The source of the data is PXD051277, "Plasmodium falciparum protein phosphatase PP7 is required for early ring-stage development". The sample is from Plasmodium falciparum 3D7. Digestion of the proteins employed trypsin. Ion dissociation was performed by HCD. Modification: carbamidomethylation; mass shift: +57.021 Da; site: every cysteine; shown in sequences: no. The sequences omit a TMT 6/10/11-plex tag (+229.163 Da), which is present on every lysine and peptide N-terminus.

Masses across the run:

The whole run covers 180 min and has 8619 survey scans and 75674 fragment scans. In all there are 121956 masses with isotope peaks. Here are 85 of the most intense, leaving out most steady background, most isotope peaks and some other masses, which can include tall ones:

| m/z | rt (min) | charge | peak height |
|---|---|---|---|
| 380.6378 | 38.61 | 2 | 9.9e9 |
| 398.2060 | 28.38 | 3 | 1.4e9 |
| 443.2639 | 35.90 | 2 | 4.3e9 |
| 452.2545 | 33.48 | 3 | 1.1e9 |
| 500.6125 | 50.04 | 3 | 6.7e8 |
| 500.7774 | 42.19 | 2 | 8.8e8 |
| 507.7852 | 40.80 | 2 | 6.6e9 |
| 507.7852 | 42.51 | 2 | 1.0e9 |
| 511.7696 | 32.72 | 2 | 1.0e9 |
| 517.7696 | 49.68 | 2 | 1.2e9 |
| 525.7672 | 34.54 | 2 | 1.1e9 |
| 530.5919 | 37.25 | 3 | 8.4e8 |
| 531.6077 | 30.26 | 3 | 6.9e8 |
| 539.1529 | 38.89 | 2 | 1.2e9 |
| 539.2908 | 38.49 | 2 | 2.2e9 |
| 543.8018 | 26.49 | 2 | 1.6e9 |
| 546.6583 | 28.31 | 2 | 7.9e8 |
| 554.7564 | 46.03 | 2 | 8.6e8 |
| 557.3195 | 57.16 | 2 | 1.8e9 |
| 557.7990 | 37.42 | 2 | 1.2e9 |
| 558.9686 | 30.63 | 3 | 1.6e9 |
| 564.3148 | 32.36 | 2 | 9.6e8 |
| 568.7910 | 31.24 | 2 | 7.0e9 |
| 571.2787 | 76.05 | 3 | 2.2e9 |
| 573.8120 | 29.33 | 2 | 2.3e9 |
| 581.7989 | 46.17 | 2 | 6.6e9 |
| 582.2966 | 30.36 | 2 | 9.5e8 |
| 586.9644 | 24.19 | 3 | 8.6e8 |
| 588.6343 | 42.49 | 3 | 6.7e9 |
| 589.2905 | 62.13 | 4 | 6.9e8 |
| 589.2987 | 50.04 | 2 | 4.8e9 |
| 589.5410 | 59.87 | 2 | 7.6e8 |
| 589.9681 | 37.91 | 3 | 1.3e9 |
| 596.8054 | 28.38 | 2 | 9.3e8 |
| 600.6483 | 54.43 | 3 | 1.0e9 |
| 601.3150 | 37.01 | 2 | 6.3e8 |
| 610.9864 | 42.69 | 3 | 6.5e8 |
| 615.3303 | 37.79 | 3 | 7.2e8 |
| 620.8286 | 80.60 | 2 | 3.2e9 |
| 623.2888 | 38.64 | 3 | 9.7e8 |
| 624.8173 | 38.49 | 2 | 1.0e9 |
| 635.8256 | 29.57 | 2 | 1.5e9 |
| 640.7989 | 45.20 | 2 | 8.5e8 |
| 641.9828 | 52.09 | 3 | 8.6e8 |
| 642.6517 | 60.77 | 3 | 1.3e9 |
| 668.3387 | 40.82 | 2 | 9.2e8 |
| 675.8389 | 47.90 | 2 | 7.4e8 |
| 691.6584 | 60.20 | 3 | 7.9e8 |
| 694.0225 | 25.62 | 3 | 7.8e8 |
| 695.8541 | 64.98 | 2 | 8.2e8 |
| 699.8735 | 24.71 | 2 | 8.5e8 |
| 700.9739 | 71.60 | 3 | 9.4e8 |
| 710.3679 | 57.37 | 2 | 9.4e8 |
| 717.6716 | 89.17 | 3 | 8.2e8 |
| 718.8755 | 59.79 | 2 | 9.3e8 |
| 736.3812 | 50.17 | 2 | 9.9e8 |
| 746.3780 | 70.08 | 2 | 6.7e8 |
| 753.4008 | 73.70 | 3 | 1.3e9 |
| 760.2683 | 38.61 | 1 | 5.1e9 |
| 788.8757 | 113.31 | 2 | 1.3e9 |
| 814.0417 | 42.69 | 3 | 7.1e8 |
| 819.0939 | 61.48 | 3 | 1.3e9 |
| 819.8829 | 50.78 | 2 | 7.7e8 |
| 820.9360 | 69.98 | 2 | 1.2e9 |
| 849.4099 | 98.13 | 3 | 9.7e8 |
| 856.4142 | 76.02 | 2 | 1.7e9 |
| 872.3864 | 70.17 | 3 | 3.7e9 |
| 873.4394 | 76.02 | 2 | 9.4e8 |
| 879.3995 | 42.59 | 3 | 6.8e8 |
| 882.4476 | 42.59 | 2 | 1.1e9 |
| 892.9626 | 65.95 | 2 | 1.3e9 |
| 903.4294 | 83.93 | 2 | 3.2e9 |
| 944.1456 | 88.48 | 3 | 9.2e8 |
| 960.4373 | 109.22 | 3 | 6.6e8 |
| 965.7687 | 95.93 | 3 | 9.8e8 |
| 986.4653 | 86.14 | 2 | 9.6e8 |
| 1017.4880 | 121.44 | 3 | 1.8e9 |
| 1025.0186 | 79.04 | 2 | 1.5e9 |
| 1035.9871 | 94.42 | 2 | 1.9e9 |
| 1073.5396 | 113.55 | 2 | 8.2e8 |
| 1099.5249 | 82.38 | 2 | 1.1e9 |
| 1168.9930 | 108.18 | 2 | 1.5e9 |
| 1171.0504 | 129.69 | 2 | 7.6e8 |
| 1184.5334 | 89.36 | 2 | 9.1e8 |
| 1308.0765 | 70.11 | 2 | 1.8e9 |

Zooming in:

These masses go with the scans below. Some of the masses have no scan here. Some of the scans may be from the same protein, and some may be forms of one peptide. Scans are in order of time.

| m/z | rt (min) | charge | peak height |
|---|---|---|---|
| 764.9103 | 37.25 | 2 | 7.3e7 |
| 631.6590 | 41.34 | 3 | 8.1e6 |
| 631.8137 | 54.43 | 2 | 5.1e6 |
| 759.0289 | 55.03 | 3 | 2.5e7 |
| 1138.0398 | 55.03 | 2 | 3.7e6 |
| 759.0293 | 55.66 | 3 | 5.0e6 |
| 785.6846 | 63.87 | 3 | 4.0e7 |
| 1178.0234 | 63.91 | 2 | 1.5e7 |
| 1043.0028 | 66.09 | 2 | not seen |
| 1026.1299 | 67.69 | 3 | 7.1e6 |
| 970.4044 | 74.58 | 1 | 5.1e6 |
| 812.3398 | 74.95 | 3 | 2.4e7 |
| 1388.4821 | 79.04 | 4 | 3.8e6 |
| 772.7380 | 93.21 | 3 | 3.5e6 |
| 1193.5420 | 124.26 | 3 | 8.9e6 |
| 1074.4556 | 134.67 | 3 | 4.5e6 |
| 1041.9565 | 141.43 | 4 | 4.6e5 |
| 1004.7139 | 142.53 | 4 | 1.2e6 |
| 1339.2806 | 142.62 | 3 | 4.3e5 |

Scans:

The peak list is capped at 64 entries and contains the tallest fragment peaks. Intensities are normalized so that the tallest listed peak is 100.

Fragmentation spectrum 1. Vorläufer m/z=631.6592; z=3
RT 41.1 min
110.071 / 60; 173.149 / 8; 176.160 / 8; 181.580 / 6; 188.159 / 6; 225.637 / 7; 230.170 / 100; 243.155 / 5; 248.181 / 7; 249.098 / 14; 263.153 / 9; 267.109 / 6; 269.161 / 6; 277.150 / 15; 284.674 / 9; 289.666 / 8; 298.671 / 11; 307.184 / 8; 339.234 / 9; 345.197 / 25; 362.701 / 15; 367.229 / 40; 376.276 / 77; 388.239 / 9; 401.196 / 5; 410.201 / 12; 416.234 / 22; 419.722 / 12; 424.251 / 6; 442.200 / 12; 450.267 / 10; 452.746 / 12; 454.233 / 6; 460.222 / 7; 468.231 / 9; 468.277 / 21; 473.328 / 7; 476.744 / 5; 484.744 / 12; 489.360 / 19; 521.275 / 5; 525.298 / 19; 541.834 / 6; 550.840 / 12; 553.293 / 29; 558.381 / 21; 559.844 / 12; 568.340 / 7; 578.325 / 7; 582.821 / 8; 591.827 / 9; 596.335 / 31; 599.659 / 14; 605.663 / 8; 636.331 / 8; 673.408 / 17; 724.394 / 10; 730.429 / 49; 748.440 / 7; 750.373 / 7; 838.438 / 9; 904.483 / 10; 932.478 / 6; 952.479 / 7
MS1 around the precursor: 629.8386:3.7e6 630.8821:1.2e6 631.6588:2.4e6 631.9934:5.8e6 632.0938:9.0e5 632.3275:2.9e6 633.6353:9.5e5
Matched peaks: 376.276 [y1] | 489.360 [y2] | 367.229 [b1] | 468.277 [b2] | 596.335 [b3] | 298.671 [b3^2] | 724.394 [b4] | 362.701 [b4^2] | 838.438 [b5] | 419.722 [b5^2] | 952.479 [b6] | 476.744 [b6^2] | 558.381 [y3-H3PO4] | 673.408 [y4-H3PO4] | 730.429 [y5-H3PO4] | 450.267 [b2-H2O] | 225.637 [b2-H2O^2] | 578.325 [b3-H2O] | 289.666 [b3-H2O^2] | 468.231 [b6-NH3^2] | 339.234 [a1] | 568.340 [a3] | 110.071 [imm H] | 230.170 [cleaved tag]
Best candidate: HTQQNNLGDS[Phospho]LK
Estimated probability: 99%
Other contenders: none
Source protein: Plasmodium RESA N-terminal domain-containing protein (PF3D7_1001000, Q8IK27)

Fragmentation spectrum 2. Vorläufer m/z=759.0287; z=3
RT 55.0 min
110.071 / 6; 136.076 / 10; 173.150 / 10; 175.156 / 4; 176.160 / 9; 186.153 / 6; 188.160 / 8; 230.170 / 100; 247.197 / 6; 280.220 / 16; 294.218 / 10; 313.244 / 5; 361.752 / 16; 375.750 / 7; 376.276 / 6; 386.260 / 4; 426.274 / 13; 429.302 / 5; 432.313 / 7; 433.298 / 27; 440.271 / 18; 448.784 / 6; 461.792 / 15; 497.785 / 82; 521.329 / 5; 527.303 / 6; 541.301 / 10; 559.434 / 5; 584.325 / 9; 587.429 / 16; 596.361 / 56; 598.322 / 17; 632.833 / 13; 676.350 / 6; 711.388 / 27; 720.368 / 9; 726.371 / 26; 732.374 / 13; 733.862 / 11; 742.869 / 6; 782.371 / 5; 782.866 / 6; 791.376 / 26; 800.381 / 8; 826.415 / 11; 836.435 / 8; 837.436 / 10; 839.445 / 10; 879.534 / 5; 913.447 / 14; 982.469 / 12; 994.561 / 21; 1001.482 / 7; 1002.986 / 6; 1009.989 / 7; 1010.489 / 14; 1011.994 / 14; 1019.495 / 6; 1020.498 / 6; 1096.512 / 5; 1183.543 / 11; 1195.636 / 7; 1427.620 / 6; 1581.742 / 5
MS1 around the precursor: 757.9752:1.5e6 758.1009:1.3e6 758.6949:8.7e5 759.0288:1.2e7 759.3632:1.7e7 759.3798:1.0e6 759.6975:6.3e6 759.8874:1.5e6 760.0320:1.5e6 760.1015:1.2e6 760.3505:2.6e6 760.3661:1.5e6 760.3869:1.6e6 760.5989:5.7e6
Matched peaks: 433.298 [y2] | 596.361 [y3] | 711.388 [y4] | 826.415 [y5] | 913.447 [y6] | 587.429 [b1] | 294.218 [b1^2] | 375.750 [b2^2] | 879.534 [b3] | 440.271 [b3^2] | 994.561 [b4] | 497.785 [b4^2] | 541.301 [b5^2] | 1195.636 [b6] | 598.322 [b6^2] | 982.469 [y7-H3PO4] | 1096.512 [y8-H3PO4] | 1183.543 [y9-H3PO4] | 1427.620 [y11-H3PO4] | 632.833 [b7-H3PO4^2] | 676.350 [b8-H3PO4^2] | 733.862 [b9-H3PO4^2] | 1581.742 [b10-H3PO4] | 791.376 [b10-H3PO4^2] | 559.434 [a1] | 726.371 [p-H3PO4^3] | 521.329 [int YK] | 136.076 [imm Y] | 230.170 [cleaved tag]
Best candidate: KYEDSNS[Phospho]SDDYKG
Estimated probability: 99%
Other contenders: none
Source protein: PPPDE peptidase, putative (PF3D7_1006900, Q8IJX2)

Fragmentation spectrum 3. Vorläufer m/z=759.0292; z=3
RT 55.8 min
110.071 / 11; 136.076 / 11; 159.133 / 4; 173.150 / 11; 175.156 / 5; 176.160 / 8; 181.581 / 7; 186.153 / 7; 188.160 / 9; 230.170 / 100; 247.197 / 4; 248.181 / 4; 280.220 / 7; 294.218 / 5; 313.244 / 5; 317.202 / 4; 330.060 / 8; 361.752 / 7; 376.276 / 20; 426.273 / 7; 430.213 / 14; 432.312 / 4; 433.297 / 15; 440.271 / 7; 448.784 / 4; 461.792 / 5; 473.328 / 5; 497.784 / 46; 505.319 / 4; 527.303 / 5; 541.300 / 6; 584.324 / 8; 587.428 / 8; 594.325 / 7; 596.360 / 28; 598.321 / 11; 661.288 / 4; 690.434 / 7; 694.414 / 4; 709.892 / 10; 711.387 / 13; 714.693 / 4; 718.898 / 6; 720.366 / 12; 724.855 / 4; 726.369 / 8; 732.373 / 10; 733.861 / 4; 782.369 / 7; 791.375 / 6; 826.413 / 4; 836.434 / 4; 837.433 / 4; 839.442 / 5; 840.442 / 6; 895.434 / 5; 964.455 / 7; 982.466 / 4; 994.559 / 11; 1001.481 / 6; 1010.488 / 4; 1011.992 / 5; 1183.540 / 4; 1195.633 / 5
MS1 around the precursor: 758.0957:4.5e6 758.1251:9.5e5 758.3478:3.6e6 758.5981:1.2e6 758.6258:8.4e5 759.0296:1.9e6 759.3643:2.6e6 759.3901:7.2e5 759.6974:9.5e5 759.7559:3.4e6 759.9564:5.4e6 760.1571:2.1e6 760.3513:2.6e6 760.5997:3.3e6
The same precursor as scan 2. A modification may sit on another residue here, which would move the fragments between the two sites. The peaks in common include that scan's b4^2, b5^2, b6, b6^2, y2, y3, y4 and y5.
Matched peaks: 433.297 [y2] | 596.360 [y3] | 711.387 [y4] | 826.413 [y5] | 587.428 [b1] | 294.218 [b1^2] | 440.271 [b3^2] | 994.559 [b4] | 497.784 [b4^2] | 541.300 [b5^2] | 1195.633 [b6] | 598.321 [b6^2] | 895.434 [y6-H3PO4] | 982.466 [y7-H3PO4] | 1183.540 [y9-H3PO4] | 733.861 [b9-H3PO4^2] | 791.375 [b10-H3PO4^2] | 726.369 [p-H3PO4^3] | 136.076 [imm Y] | 230.170 [cleaved tag]
Best candidate: KYEDSNSS[Phospho]DDYKG
Estimated probability: 80%
Other contenders: KYEDSNS[Phospho]SDDYKG (15%)
Source protein: PPPDE peptidase, putative (PF3D7_1006900, Q8IJX2)

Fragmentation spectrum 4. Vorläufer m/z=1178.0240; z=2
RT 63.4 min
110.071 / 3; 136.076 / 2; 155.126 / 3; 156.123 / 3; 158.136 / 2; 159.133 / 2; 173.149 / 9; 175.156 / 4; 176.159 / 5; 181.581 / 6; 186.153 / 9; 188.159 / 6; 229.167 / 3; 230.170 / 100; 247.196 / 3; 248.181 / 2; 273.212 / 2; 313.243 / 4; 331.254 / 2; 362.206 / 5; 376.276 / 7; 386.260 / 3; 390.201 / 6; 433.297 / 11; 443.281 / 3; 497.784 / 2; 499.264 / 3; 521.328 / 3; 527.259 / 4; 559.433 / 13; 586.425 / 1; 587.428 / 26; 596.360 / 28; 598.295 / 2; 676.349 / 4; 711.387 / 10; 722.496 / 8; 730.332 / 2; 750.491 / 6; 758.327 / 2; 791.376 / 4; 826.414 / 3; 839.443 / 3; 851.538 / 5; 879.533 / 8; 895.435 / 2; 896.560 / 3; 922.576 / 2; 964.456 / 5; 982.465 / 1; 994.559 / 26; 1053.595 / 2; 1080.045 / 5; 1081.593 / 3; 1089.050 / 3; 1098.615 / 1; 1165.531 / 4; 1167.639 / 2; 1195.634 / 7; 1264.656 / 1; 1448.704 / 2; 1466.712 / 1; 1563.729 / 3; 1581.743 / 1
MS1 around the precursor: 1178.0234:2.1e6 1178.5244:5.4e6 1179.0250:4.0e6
Compared with scan 2, the neutral mass is about 79.97 Da heavier. The peaks in common include scan 2's b1, b3, b4, b6, y2, y3, y4 and y5.
Matched peaks: 433.297 [y2] | 596.360 [y3] | 711.387 [y4] | 826.414 [y5] | 587.428 [b1] | 750.491 [b2] | 879.533 [b3] | 994.559 [b4] | 1081.593 [b5] | 1195.634 [b6] | 895.435 [y6-H3PO4] | 1264.656 [b7-H3PO4] | 559.433 [a1] | 722.496 [a2] | 851.538 [a3] | 1053.595 [a5] | 1167.639 [a6] | 136.076 [imm Y] | 230.170 [cleaved tag]
Best candidate: KYEDSNS[Phospho]S[Phospho]DDYKG
Estimated probability: 95%
Other contenders: none
Source protein: PPPDE peptidase, putative (PF3D7_1006900, Q8IJX2)

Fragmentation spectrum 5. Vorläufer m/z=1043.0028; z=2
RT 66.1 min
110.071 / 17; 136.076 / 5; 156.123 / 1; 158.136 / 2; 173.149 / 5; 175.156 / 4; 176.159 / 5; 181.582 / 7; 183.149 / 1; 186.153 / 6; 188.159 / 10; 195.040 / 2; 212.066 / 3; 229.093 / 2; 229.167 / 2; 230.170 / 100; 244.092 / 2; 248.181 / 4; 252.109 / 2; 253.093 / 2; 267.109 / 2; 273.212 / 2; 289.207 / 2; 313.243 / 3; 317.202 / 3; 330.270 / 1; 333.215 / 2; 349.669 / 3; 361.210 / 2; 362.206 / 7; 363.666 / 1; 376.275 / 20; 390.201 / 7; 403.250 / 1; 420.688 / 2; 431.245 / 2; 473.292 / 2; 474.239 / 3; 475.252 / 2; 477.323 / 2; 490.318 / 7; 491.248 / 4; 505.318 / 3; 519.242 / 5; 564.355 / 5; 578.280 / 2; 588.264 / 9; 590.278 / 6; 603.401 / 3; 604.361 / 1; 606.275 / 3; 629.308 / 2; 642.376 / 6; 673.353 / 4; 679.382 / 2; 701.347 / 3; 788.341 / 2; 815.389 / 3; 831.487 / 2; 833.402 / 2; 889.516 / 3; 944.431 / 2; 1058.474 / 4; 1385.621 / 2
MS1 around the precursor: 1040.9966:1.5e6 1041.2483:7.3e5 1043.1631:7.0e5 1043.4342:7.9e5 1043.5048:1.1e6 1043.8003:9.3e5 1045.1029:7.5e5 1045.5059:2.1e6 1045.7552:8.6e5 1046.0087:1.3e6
Matched peaks: none
Best candidate: not identified

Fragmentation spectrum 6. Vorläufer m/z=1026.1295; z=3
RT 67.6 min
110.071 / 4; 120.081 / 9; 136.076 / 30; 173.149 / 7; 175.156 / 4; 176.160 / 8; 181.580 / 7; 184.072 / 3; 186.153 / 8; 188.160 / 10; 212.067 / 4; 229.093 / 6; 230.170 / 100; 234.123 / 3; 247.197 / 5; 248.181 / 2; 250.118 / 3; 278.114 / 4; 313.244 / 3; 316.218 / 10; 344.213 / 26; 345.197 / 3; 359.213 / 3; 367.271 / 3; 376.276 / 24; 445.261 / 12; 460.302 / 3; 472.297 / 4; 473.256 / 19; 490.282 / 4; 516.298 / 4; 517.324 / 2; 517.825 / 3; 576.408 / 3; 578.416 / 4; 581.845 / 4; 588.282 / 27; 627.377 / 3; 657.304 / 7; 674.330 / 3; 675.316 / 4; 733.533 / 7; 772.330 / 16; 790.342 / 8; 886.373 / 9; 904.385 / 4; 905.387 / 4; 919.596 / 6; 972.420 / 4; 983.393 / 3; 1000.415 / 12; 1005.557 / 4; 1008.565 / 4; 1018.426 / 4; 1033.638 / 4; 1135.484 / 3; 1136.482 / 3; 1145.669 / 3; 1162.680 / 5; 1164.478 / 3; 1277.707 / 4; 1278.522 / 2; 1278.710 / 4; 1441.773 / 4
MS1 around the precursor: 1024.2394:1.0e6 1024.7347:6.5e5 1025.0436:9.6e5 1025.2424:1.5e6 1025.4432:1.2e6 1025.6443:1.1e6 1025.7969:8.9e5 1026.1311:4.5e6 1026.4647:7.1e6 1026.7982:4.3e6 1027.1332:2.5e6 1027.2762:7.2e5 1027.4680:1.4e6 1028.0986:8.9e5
Matched peaks: 376.276 [y1] | 733.533 [y2] | 367.271 [y2^2] | 919.596 [y4] | 460.302 [y4^2] | 1033.638 [y5] | 517.324 [y5^2] | 1162.680 [y6] | 581.845 [y6^2] | 1277.707 [y7] | 344.213 [b1] | 473.256 [b2] | 588.282 [b3] | 675.316 [b4] | 790.342 [b5] | 904.385 [b6] | 1018.426 [b7] | 657.304 [b4-H2O] | 772.330 [b5-H2O] | 886.373 [b6-H2O] | 1000.415 [b7-H2O] | 316.218 [a1] | 445.261 [a2] | 229.093 [int NN] | 250.118 [int NY-CO] | 278.114 [int NY] | 120.081 [imm F] | 136.076 [imm Y] | 230.170 [cleaved tag] | 517.825 [y5^2 M+1] | 905.387 [b6 M+1] | 1278.710 [y7 M+1]
Best candidate: NEDSDNNYNNFY[Phospho]DENGEKK
Estimated probability: 55%
Other contenders: NEDSDNNY[Phospho]NNFYDENGEKK (45%)
Source protein: CBF1-interacting co-repressor CIR N-terminal domain-containing protein (PF3D7_0314600, Q9Y011)

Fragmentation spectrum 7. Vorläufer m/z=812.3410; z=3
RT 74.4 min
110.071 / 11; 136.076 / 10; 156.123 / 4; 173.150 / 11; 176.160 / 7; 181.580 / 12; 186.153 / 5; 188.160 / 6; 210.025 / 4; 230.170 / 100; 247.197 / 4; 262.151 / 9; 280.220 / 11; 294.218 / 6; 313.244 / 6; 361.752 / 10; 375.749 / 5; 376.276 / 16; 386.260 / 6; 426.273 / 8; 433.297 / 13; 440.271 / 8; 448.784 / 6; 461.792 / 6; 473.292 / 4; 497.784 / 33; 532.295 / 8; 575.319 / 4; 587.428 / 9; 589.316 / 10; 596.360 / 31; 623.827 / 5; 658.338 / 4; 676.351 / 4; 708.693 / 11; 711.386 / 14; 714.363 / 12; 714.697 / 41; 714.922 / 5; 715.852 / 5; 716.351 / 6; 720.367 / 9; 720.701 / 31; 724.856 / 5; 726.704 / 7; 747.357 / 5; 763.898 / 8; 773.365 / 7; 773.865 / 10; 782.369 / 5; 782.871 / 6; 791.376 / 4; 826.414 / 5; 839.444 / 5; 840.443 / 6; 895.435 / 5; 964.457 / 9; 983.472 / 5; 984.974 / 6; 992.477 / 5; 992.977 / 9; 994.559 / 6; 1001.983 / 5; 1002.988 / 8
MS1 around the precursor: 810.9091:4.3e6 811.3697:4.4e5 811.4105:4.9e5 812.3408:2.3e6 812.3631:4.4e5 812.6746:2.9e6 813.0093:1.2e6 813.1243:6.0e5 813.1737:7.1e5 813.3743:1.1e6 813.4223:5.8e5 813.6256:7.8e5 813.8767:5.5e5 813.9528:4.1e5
Against scan 4, the neutral mass is about 79.97 Da heavier. The peaks in common include scan 4's b1, b4, y2, y3, y4 and y5.
Matched peaks: 433.297 [y2] | 596.360 [y3] | 711.386 [y4] | 826.414 [y5] | 587.428 [b1] | 294.218 [b1^2] | 375.749 [b2^2] | 440.271 [b3^2] | 994.559 [b4] | 497.784 [b4^2] | 895.435 [y6-H3PO4] | 532.295 [b5-H3PO4^2] | 589.316 [b6-H3PO4^2] | 136.076 [imm Y] | 230.170 [cleaved tag]
Best candidate: KYEDS[Phospho]NS[Phospho]S[Phospho]DDYKG
Estimated probability: 99%
Other contenders: none
Source protein: PPPDE peptidase, putative (PF3D7_1006900, Q8IJX2)

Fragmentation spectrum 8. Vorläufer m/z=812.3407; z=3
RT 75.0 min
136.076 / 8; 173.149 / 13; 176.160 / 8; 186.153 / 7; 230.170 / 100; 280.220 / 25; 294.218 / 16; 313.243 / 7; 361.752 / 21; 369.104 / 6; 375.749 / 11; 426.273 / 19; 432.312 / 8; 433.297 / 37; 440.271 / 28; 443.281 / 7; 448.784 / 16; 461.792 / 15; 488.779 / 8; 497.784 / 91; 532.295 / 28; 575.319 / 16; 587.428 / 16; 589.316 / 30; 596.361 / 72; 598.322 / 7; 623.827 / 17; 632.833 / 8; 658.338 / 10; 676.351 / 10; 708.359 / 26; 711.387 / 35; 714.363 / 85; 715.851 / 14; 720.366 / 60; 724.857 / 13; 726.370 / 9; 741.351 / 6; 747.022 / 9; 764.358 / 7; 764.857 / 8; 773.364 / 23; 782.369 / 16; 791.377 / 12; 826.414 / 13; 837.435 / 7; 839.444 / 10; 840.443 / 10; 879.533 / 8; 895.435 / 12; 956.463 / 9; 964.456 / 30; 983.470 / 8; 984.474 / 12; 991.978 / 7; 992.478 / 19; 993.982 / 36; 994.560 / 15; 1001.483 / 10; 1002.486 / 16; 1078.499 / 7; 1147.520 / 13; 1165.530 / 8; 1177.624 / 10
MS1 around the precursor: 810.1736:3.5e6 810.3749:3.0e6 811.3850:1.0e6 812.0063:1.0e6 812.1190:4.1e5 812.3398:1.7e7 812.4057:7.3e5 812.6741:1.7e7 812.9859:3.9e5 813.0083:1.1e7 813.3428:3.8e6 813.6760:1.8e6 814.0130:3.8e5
Matched peaks: none
Best candidate: unidentified

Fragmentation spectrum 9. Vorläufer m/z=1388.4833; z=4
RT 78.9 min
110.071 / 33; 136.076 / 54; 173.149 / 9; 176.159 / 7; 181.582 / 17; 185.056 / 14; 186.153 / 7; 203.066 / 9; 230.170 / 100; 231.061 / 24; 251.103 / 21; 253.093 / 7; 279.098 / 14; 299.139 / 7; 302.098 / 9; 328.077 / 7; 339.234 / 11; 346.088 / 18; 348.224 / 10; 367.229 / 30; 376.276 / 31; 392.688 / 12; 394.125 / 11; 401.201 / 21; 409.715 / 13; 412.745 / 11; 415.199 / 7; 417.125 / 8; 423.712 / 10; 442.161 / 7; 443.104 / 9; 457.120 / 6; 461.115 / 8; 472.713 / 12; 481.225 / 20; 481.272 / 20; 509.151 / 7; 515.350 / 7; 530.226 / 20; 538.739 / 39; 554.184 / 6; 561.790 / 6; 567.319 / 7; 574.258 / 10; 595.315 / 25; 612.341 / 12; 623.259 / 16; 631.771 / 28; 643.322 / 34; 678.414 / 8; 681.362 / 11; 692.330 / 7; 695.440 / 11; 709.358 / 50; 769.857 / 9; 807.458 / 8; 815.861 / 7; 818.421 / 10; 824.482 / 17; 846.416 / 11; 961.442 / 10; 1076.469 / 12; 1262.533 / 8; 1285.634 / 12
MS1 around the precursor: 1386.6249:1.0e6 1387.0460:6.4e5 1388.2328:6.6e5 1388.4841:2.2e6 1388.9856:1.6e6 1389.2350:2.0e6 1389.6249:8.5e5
Matched peaks: 376.276 [y1] | 695.440 [y3] | 348.224 [y3^2] | 824.482 [y4] | 412.745 [y4^2] | 367.229 [b1] | 481.272 [b2] | 595.315 [b3] | 709.358 [b4] | 846.416 [b5] | 423.712 [b5^2] | 961.442 [b6] | 481.225 [b6^2] | 1076.469 [b7] | 538.739 [b7^2] | 574.258 [b8^2] | 1262.533 [b9] | 631.771 [b9^2] | 515.350 [y2-NH3] | 678.414 [y3-NH3] | 807.458 [y4-NH3] | 561.790 [y7-H3PO4^2] | 1285.634 [y8-H3PO4] | 643.322 [y8-H3PO4^2] | 692.330 [b4-NH3] | 415.199 [b5-NH3^2] | 472.713 [b6-NH3^2] | 530.226 [b7-NH3^2] | 623.259 [b9-NH3^2] | 339.234 [a1] | 567.319 [a3] | 681.362 [a4] | 818.421 [a5] | 203.066 [int DD-CO] | 231.061 [int DD] | 251.103 [int DY-CO] | 253.093 [int HD] | 279.098 [int DY] | 302.098 [int DDA] | 346.088 [int DDD] | 394.125 [int DYD] | 417.125 [int DDAD] | 442.161 [int YYD] | 461.115 [int DDDD] | 509.151 [int DYDD] | 110.071 [imm H] | 136.076 [imm Y] | 230.170 [cleaved tag]
Best candidate: HNNNHDDADYDDDEDDDDDDDDAYYDYDDCS[Phospho]DYS[Phospho]NDEYRK with an M+1 precursor
Estimated probability: 25%
Other contenders: HNNNHDDADYDDDEDDDDDDDDAYYDY[Phospho]DDCSDYS[Phospho]NDEYRK with an M+1 precursor (20%); HNNNHDDADYDDDEDDDDDDDDAYY[Phospho]DYDDCSDYS[Phospho]NDEYRK with an M+1 precursor (15%); HNNNHDDADYDDDEDDDDDDDDAY[Phospho]YDYDDCSDYS[Phospho]NDEYRK with an M+1 precursor (15%)
Source protein: Importin-7, putative (PF3D7_0706000, C0H4L1), if the peptide is right

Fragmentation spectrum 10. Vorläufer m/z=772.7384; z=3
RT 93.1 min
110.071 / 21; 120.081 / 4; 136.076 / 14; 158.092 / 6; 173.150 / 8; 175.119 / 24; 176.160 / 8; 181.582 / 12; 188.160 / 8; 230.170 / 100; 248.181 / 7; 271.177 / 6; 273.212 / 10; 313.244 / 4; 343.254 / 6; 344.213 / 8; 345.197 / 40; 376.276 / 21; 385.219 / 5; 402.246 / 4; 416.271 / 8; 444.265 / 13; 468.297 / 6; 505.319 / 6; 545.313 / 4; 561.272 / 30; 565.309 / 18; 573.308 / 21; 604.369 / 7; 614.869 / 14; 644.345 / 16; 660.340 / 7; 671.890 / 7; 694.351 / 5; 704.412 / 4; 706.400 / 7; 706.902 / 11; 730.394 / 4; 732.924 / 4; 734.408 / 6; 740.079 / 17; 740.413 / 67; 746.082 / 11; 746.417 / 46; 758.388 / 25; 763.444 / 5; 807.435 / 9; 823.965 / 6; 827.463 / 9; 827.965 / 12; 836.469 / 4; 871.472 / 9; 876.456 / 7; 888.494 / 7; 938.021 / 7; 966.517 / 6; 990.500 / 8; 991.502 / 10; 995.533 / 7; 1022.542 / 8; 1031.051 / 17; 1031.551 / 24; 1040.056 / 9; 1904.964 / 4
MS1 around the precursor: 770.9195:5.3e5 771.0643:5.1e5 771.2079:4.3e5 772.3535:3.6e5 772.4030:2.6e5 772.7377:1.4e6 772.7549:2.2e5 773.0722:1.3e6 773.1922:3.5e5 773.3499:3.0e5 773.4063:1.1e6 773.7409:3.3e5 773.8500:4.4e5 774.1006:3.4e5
Matched peaks: 175.119 [y1] | 402.246 [y3] | 565.309 [y4] | 694.351 [y5] | 807.435 [y6] | 345.197 [b1] | 444.265 [b2] | 573.308 [b3] | 644.345 [b4] | 758.388 [b5] | 871.472 [b6] | 614.869 [b7^2] | 671.890 [b8^2] | 876.456 [b11^2] | 158.092 [y1-NH3] | 271.177 [y2-NH3] | 385.219 [y3-NH3] | 990.500 [y8-H3PO4] | 706.400 [b9-H3PO4^2] | 827.463 [b11-H3PO4^2] | 416.271 [a2] | 545.313 [a3] | 730.394 [a5] | 740.079 [p-H3PO4^3] | 136.076 [imm Y] | 230.170 [cleaved tag] | 706.902 [b9-H3PO4^2 M+1] | 827.965 [b11-H3PO4^2 M+1] | 991.502 [y8-H3PO4 M+1]
Best candidate: DVEANIKNS[Phospho]LEYNLR
Estimated probability: 99%
Other contenders: none
Source protein: Importin-7, putative (PF3D7_0706000, C0H4L1)

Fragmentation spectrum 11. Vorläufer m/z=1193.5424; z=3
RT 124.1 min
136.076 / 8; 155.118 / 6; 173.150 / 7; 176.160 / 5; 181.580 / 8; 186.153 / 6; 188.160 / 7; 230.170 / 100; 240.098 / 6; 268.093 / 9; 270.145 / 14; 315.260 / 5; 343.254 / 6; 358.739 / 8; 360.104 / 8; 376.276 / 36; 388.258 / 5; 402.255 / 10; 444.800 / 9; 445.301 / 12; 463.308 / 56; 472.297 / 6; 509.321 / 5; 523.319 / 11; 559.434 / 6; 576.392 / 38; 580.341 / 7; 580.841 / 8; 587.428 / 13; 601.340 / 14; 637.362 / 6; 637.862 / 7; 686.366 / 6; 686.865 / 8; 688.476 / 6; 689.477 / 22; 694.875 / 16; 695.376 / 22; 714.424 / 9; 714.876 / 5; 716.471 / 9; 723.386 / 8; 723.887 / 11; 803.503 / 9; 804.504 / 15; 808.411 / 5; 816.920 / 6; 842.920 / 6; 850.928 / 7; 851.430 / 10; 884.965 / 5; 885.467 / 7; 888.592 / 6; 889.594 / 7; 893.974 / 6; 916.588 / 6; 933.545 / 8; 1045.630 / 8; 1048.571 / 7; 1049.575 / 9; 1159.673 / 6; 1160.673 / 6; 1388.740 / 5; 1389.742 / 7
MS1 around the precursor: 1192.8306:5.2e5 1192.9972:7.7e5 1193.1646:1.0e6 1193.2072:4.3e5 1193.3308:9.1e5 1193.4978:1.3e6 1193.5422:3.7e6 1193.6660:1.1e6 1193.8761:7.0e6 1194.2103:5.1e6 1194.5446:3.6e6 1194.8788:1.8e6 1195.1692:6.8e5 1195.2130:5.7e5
Matched peaks: 376.276 [y1] | 463.308 [y2] | 576.392 [y3] | 689.477 [y4] | 804.504 [y5] | 933.545 [y6] | 1048.571 [y7] | 587.428 [b1] | 716.471 [b2] | 358.739 [b2^2] | 803.503 [b3] | 402.255 [b3^2] | 916.588 [b4] | 1045.630 [b5] | 523.319 [b5^2] | 1159.673 [b6] | 580.341 [b6^2] | 637.362 [b7^2] | 1388.740 [b8] | 694.875 [b8^2] | 723.386 [b9^2] | 445.301 [y2-H2O] | 686.366 [b8-NH3^2] | 714.876 [b9-NH3^2] | 850.928 [b12-H3PO4^2] | 559.434 [a1] | 688.476 [a2] | 888.592 [a4] | 360.104 [int DED] | 136.076 [imm Y] | 230.170 [cleaved tag] | 580.841 [b6^2 M+1] | 637.862 [b7^2 M+1] | 686.865 [b8-NH3^2 M+1] | 695.376 [b8^2 M+1] | 723.887 [b9^2 M+1] | 851.430 [b12-H3PO4^2 M+1] | 889.594 [a4 M+1] | 1049.575 [y7 M+1] | 1160.673 [b6 M+1] | 1389.742 [b8 M+1]
Best candidate: KESLENNDGADS[Phospho]ICS[Phospho]EYDEDILSK
Estimated probability: 50%
Other contenders: KESLENNDGADS[Phospho]ICSEY[Phospho]DEDILSK (45%)
Source protein: Importin-7, putative (PF3D7_0706000, C0H4L1)

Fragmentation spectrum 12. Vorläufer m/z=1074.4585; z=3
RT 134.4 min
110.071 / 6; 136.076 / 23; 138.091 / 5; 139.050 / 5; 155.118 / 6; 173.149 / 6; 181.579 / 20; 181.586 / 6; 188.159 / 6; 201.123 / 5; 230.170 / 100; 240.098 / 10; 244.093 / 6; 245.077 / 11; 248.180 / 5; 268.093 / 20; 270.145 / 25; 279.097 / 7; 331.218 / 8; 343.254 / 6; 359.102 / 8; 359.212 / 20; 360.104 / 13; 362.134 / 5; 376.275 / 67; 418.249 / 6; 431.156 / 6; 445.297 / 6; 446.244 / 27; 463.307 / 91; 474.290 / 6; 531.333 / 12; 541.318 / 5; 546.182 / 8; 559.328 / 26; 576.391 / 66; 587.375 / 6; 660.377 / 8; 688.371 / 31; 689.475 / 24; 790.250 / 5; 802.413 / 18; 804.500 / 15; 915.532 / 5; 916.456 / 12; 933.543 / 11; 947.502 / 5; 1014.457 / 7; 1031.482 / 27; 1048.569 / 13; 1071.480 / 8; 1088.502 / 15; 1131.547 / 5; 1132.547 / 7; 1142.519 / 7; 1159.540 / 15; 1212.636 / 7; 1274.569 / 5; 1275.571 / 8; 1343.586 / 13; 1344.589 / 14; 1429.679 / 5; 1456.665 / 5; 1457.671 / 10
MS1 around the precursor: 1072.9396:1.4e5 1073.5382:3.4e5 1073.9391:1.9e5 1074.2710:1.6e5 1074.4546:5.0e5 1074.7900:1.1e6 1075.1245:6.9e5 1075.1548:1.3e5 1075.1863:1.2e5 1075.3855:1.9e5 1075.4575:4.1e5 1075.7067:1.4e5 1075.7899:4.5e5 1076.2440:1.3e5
Matched peaks: 376.275 [y1] | 463.307 [y2] | 576.391 [y3] | 689.475 [y4] | 804.500 [y5] | 933.543 [y6] | 1048.569 [y7] | 359.212 [b1] | 446.244 [b2] | 559.328 [b3] | 688.371 [b4] | 802.413 [b5] | 916.456 [b6] | 1031.482 [b7] | 1088.502 [b8] | 1159.540 [b9] | 1274.569 [b10] | 445.297 [y2-H2O] | 915.532 [y6-H2O] | 541.318 [b3-H2O] | 1014.457 [b7-NH3] | 1071.480 [b8-NH3] | 1142.519 [b9-NH3] | 1343.586 [b11-H3PO4] | 1456.665 [b12-H3PO4] | 331.218 [a1] | 418.249 [a2] | 531.333 [a3] | 660.377 [a4] | 1131.547 [a9] | 201.123 [int SL] | 244.093 [int EN] | 245.077 [int DE] | 279.097 [int YD] | 360.104 [int DED] | 136.076 [imm Y] | 230.170 [cleaved tag] | 1344.589 [b11-H3PO4 M+1]
Best candidate: ESLENNDGADS[Phospho]ICS[Phospho]EYDEDILSK
Estimated probability: 45%
Other contenders: ESLENNDGADSICS[Phospho]EY[Phospho]DEDILSK (30%); ESLENNDGADS[Phospho]ICSEY[Phospho]DEDILSK (25%)
Source protein: Importin-7, putative (PF3D7_0706000, C0H4L1)

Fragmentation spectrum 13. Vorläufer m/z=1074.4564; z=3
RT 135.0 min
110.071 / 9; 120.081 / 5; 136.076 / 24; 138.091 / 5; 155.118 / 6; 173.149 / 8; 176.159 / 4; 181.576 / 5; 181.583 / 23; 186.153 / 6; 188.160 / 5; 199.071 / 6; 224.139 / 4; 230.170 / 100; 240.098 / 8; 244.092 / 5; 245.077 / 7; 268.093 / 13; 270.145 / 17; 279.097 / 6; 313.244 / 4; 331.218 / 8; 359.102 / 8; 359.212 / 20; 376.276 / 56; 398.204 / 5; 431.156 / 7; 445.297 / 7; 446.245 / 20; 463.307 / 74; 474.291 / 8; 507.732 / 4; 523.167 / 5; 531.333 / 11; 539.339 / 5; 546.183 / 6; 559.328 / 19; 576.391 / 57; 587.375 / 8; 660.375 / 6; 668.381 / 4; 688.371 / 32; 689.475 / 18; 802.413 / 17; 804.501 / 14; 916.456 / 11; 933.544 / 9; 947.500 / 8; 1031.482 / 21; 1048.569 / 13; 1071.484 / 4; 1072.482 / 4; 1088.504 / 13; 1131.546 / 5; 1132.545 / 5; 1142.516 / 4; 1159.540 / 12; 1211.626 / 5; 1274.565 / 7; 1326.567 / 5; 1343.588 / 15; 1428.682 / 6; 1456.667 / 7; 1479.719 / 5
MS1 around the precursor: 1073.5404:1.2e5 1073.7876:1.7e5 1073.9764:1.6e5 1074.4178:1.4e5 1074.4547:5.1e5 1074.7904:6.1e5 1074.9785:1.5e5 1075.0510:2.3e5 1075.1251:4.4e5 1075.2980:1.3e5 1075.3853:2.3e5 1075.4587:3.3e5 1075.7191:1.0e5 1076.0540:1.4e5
Matched peaks: 376.276 [y1] | 463.307 [y2] | 576.391 [y3] | 689.475 [y4] | 804.501 [y5] | 933.544 [y6] | 1048.569 [y7] | 1211.626 [y8] | 359.212 [b1] | 446.245 [b2] | 559.328 [b3] | 688.371 [b4] | 802.413 [b5] | 916.456 [b6] | 1031.482 [b7] | 1088.504 [b8] | 1159.540 [b9] | 1274.565 [b10] | 445.297 [y2-H2O] | 1071.484 [b8-NH3] | 1142.516 [b9-NH3] | 1343.588 [b11-H3PO4] | 1456.667 [b12-H3PO4] | 331.218 [a1] | 531.333 [a3] | 660.375 [a4] | 1131.546 [a9] | 244.092 [int EN] | 245.077 [int DE] | 279.097 [int YD] | 523.167 [int YDED] | 136.076 [imm Y] | 230.170 [cleaved tag] | 1072.482 [b8-NH3 M+1] | 1132.545 [a9 M+1]
Best candidate: ESLENNDGADS[Phospho]ICS[Phospho]EYDEDILSK
Estimated probability: 85%
Other contenders: ESLENNDGADS[Phospho]ICSEY[Phospho]DEDILSK (5%); ESLENNDGADSICS[Phospho]EY[Phospho]DEDILSK (5%)
Source protein: Importin-7, putative (PF3D7_0706000, C0H4L1)

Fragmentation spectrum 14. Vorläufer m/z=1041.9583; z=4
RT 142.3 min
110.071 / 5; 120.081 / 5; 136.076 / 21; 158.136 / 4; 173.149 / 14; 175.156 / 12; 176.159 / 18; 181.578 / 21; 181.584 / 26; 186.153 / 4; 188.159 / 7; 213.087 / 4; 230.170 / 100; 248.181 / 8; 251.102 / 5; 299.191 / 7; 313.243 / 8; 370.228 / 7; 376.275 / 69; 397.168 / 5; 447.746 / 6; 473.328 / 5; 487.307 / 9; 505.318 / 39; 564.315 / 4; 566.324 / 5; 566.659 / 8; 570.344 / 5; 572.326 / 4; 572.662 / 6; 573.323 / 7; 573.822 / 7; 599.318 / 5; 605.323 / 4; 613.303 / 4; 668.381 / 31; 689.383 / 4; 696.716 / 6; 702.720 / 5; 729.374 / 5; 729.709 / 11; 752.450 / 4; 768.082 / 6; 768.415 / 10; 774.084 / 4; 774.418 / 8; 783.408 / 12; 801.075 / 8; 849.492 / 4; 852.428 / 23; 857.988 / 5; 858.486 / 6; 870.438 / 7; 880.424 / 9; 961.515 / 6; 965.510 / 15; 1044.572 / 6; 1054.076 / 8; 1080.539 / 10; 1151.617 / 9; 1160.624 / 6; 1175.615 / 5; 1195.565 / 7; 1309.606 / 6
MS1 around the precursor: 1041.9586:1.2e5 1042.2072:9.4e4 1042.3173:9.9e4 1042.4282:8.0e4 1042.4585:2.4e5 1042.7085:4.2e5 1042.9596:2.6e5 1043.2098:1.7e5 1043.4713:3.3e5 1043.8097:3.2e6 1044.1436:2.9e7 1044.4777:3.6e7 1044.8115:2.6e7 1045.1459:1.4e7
Matched peaks: none
Best candidate: not identified

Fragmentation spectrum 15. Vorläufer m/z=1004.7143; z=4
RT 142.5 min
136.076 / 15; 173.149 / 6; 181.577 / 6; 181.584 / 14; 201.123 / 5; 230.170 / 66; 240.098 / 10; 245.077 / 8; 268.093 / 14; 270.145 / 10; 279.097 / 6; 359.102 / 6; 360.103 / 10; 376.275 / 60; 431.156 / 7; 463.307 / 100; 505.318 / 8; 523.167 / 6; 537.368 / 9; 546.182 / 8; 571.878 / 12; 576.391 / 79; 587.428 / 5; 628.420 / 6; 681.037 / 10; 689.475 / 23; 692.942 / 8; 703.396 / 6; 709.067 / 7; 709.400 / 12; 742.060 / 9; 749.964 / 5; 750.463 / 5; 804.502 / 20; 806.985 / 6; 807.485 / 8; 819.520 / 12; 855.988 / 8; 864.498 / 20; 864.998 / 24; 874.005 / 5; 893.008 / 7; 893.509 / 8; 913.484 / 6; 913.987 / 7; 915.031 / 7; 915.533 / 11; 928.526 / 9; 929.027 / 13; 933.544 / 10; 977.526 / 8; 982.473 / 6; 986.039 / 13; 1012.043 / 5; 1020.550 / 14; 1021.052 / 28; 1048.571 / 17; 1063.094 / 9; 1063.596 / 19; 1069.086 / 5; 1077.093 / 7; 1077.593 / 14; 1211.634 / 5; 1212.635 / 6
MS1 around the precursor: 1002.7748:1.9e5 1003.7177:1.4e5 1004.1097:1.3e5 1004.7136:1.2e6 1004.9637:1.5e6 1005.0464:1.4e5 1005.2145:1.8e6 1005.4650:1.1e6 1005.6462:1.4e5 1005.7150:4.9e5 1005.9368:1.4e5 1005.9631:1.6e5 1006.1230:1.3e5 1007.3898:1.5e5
Relative to scan 13, the neutral mass is about 794.48 Da heavier. Shared peaks include that scan's y1, y2, y3, y4, y5, y6, y7 and y8.
Matched peaks: 376.275 [y1] | 463.307 [y2] | 576.391 [y3] | 689.475 [y4] | 804.502 [y5] | 933.544 [y6] | 1048.571 [y7] | 1211.634 [y8] | 587.428 [b1] | 537.368 [b3^2] | 913.484 [b9^2] | 915.533 [y6-H2O] | 571.878 [b4-H3PO4^2] | 628.420 [b5-H3PO4^2] | 692.942 [b6-H3PO4^2] | 749.964 [b7-H3PO4^2] | 806.985 [b8-H3PO4^2] | 864.498 [b9-H3PO4^2] | 893.008 [b10-H3PO4^2] | 928.526 [b11-H3PO4^2] | 986.039 [b12-H3PO4^2] | 201.123 [int LS] | 245.077 [int DE] | 279.097 [int YD] | 360.103 [int DED] | 523.167 [int YDED] | 136.076 [imm Y] | 230.170 [cleaved tag] | 750.463 [b7-H3PO4^2 M+1] | 807.485 [b8-H3PO4^2 M+1] | 864.998 [b9-H3PO4^2 M+1] | 893.509 [b10-H3PO4^2 M+1] | 913.987 [b9^2 M+1] | 929.027 [b11-H3PO4^2 M+1] | 1212.635 [y8 M+1]
Best candidate: KKES[Phospho]LENNDGADS[Phospho]ICS[Phospho]EYDEDILSK
Estimated probability: 90%
Other contenders: none
Source protein: Importin-7, putative (PF3D7_0706000, C0H4L1)

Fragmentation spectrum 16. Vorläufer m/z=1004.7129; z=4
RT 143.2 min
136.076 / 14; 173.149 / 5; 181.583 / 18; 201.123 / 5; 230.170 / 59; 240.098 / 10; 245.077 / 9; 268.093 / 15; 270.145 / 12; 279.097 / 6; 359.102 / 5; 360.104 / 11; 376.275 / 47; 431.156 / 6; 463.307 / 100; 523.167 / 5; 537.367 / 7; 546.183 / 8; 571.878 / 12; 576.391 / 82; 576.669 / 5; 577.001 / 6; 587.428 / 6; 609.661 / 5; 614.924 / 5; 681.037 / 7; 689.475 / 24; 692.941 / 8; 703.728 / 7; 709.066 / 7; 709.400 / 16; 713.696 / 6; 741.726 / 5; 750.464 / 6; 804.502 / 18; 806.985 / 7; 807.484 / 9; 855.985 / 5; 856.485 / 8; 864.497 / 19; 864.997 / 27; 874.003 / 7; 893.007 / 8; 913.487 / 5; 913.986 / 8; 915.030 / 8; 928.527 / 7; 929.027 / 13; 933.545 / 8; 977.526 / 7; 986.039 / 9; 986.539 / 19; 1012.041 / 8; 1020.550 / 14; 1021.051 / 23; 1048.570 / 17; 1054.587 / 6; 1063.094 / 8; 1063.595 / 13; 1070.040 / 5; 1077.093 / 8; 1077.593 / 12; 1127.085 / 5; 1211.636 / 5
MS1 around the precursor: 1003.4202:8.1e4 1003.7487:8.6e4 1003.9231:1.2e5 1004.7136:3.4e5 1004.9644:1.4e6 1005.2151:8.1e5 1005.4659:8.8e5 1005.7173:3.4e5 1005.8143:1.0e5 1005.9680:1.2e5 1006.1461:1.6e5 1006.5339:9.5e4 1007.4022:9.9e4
Matched peaks: none
Best candidate: no reliable match

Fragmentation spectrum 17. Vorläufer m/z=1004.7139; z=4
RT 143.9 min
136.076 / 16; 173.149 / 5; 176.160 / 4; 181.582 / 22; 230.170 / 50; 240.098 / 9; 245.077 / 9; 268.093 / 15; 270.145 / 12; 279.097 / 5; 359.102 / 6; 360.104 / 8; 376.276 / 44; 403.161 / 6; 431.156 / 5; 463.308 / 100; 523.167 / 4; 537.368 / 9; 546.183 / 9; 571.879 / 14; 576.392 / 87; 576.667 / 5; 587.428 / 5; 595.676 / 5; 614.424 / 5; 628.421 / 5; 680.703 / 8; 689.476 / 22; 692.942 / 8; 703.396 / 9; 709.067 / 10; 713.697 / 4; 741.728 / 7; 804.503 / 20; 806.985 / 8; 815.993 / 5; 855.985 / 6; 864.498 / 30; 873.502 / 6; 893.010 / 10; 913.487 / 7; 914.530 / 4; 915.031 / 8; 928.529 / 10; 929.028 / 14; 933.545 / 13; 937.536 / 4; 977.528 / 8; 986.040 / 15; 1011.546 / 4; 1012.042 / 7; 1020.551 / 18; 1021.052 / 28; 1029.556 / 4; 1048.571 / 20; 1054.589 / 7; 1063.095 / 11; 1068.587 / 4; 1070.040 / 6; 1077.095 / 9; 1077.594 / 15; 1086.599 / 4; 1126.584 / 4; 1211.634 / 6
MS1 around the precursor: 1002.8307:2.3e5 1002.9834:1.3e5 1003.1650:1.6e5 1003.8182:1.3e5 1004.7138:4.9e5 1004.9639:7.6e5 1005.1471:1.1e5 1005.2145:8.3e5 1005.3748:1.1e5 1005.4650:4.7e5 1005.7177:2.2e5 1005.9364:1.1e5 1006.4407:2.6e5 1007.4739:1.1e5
Same precursor as scan 15. Shared peaks include scan 15's y1, y2, y3, y4, y5, y6, y7 and y8.
Matched peaks: 376.276 [y1] | 463.308 [y2] | 576.392 [y3] | 689.476 [y4] | 804.503 [y5] | 933.545 [y6] | 1048.571 [y7] | 1211.634 [y8] | 587.428 [b1] | 537.368 [b3^2] | 913.487 [b9^2] | 571.879 [b4-H3PO4^2] | 628.421 [b5-H3PO4^2] | 692.942 [b6-H3PO4^2] | 806.985 [b8-H3PO4^2] | 864.498 [b9-H3PO4^2] | 893.010 [b10-H3PO4^2] | 928.529 [b11-H3PO4^2] | 986.040 [b12-H3PO4^2] | 245.077 [int DE] | 279.097 [int YD] | 360.104 [int DED] | 523.167 [int YDED] | 136.076 [imm Y] | 230.170 [cleaved tag] | 929.028 [b11-H3PO4^2 M+1]
Best candidate: KKES[Phospho]LENNDGADS[Phospho]ICS[Phospho]EYDEDILSK
Estimated probability: 65%
Other contenders: KKES[Phospho]LENNDGADSICS[Phospho]EY[Phospho]DEDILSK (30%)
Source protein: Importin-7, putative (PF3D7_0706000, C0H4L1)

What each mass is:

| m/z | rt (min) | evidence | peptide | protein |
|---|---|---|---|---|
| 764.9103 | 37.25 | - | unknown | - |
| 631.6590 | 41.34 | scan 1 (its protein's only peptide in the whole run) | HTQQNNLGDS[Phospho]LK | Plasmodium RESA N-terminal domain-containing protein (Q8IK27) (rests on one peptide) |
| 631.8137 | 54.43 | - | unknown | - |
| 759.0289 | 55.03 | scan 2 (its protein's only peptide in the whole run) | KYEDSNS[Phospho]SDDYKG | PPPDE peptidase, putative (Q8IJX2) (rests on one peptide) |
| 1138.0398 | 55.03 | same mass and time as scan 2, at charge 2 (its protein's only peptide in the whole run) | KYEDSNS[Phospho]SDDYKG | PPPDE peptidase, putative (Q8IJX2) (rests on one peptide) |
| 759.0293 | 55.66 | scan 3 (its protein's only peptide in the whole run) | KYEDSNSS[Phospho]DDYKG (site uncertain) | PPPDE peptidase, putative (Q8IJX2) (rests on one peptide) |
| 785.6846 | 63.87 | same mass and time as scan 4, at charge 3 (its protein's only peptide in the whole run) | KYEDSNS[Phospho]S[Phospho]DDYKG | PPPDE peptidase, putative (Q8IJX2) (rests on one peptide) |
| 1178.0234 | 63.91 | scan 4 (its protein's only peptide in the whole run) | KYEDSNS[Phospho]S[Phospho]DDYKG | PPPDE peptidase, putative (Q8IJX2) (rests on one peptide) |
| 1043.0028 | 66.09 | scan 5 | unknown | - |
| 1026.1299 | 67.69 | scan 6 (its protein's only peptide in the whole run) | NEDSDNNYNNFY[Phospho]DENGEKK (site uncertain) | CBF1-interacting co-repressor CIR N-terminal domain-containing protein (Q9Y011) (rests on one peptide) |
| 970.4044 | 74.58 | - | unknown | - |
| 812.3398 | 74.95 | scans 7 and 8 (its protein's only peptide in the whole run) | KYEDS[Phospho]NS[Phospho]S[Phospho]DDYKG | PPPDE peptidase, putative (Q8IJX2) (rests on one peptide) |
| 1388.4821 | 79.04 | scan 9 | HNNNHDDADYDDDEDDDDDDDDAYYDYDDCS[Phospho]DYS[Phospho]NDEYRK with an M+1 precursor (only a guess) | Importin-7, putative (C0H4L1), if the peptide is right |
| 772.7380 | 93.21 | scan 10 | DVEANIKNS[Phospho]LEYNLR | Importin-7, putative (C0H4L1) |
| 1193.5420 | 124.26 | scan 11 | KESLENNDGADS[Phospho]ICS[Phospho]EYDEDILSK (site uncertain) | Importin-7, putative (C0H4L1) |
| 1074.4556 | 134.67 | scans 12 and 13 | ESLENNDGADS[Phospho]ICS[Phospho]EYDEDILSK (site uncertain) | Importin-7, putative (C0H4L1) |
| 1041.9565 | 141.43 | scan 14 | unknown | - |
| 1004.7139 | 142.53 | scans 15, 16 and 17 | KKES[Phospho]LENNDGADS[Phospho]ICS[Phospho]EYDEDILSK | Importin-7, putative (C0H4L1) |
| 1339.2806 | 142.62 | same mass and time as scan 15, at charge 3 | KKES[Phospho]LENNDGADS[Phospho]ICS[Phospho]EYDEDILSK | Importin-7, putative (C0H4L1) |

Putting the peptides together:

- Scans 10, 11, 12, 13, 15 and 17: 4 peptides of Importin-7, putative (PF3D7_0706000, C0H4L1). These scans cover residues 631-645 and 938-962 of its 1229 residues. Scan 9 may belong here too.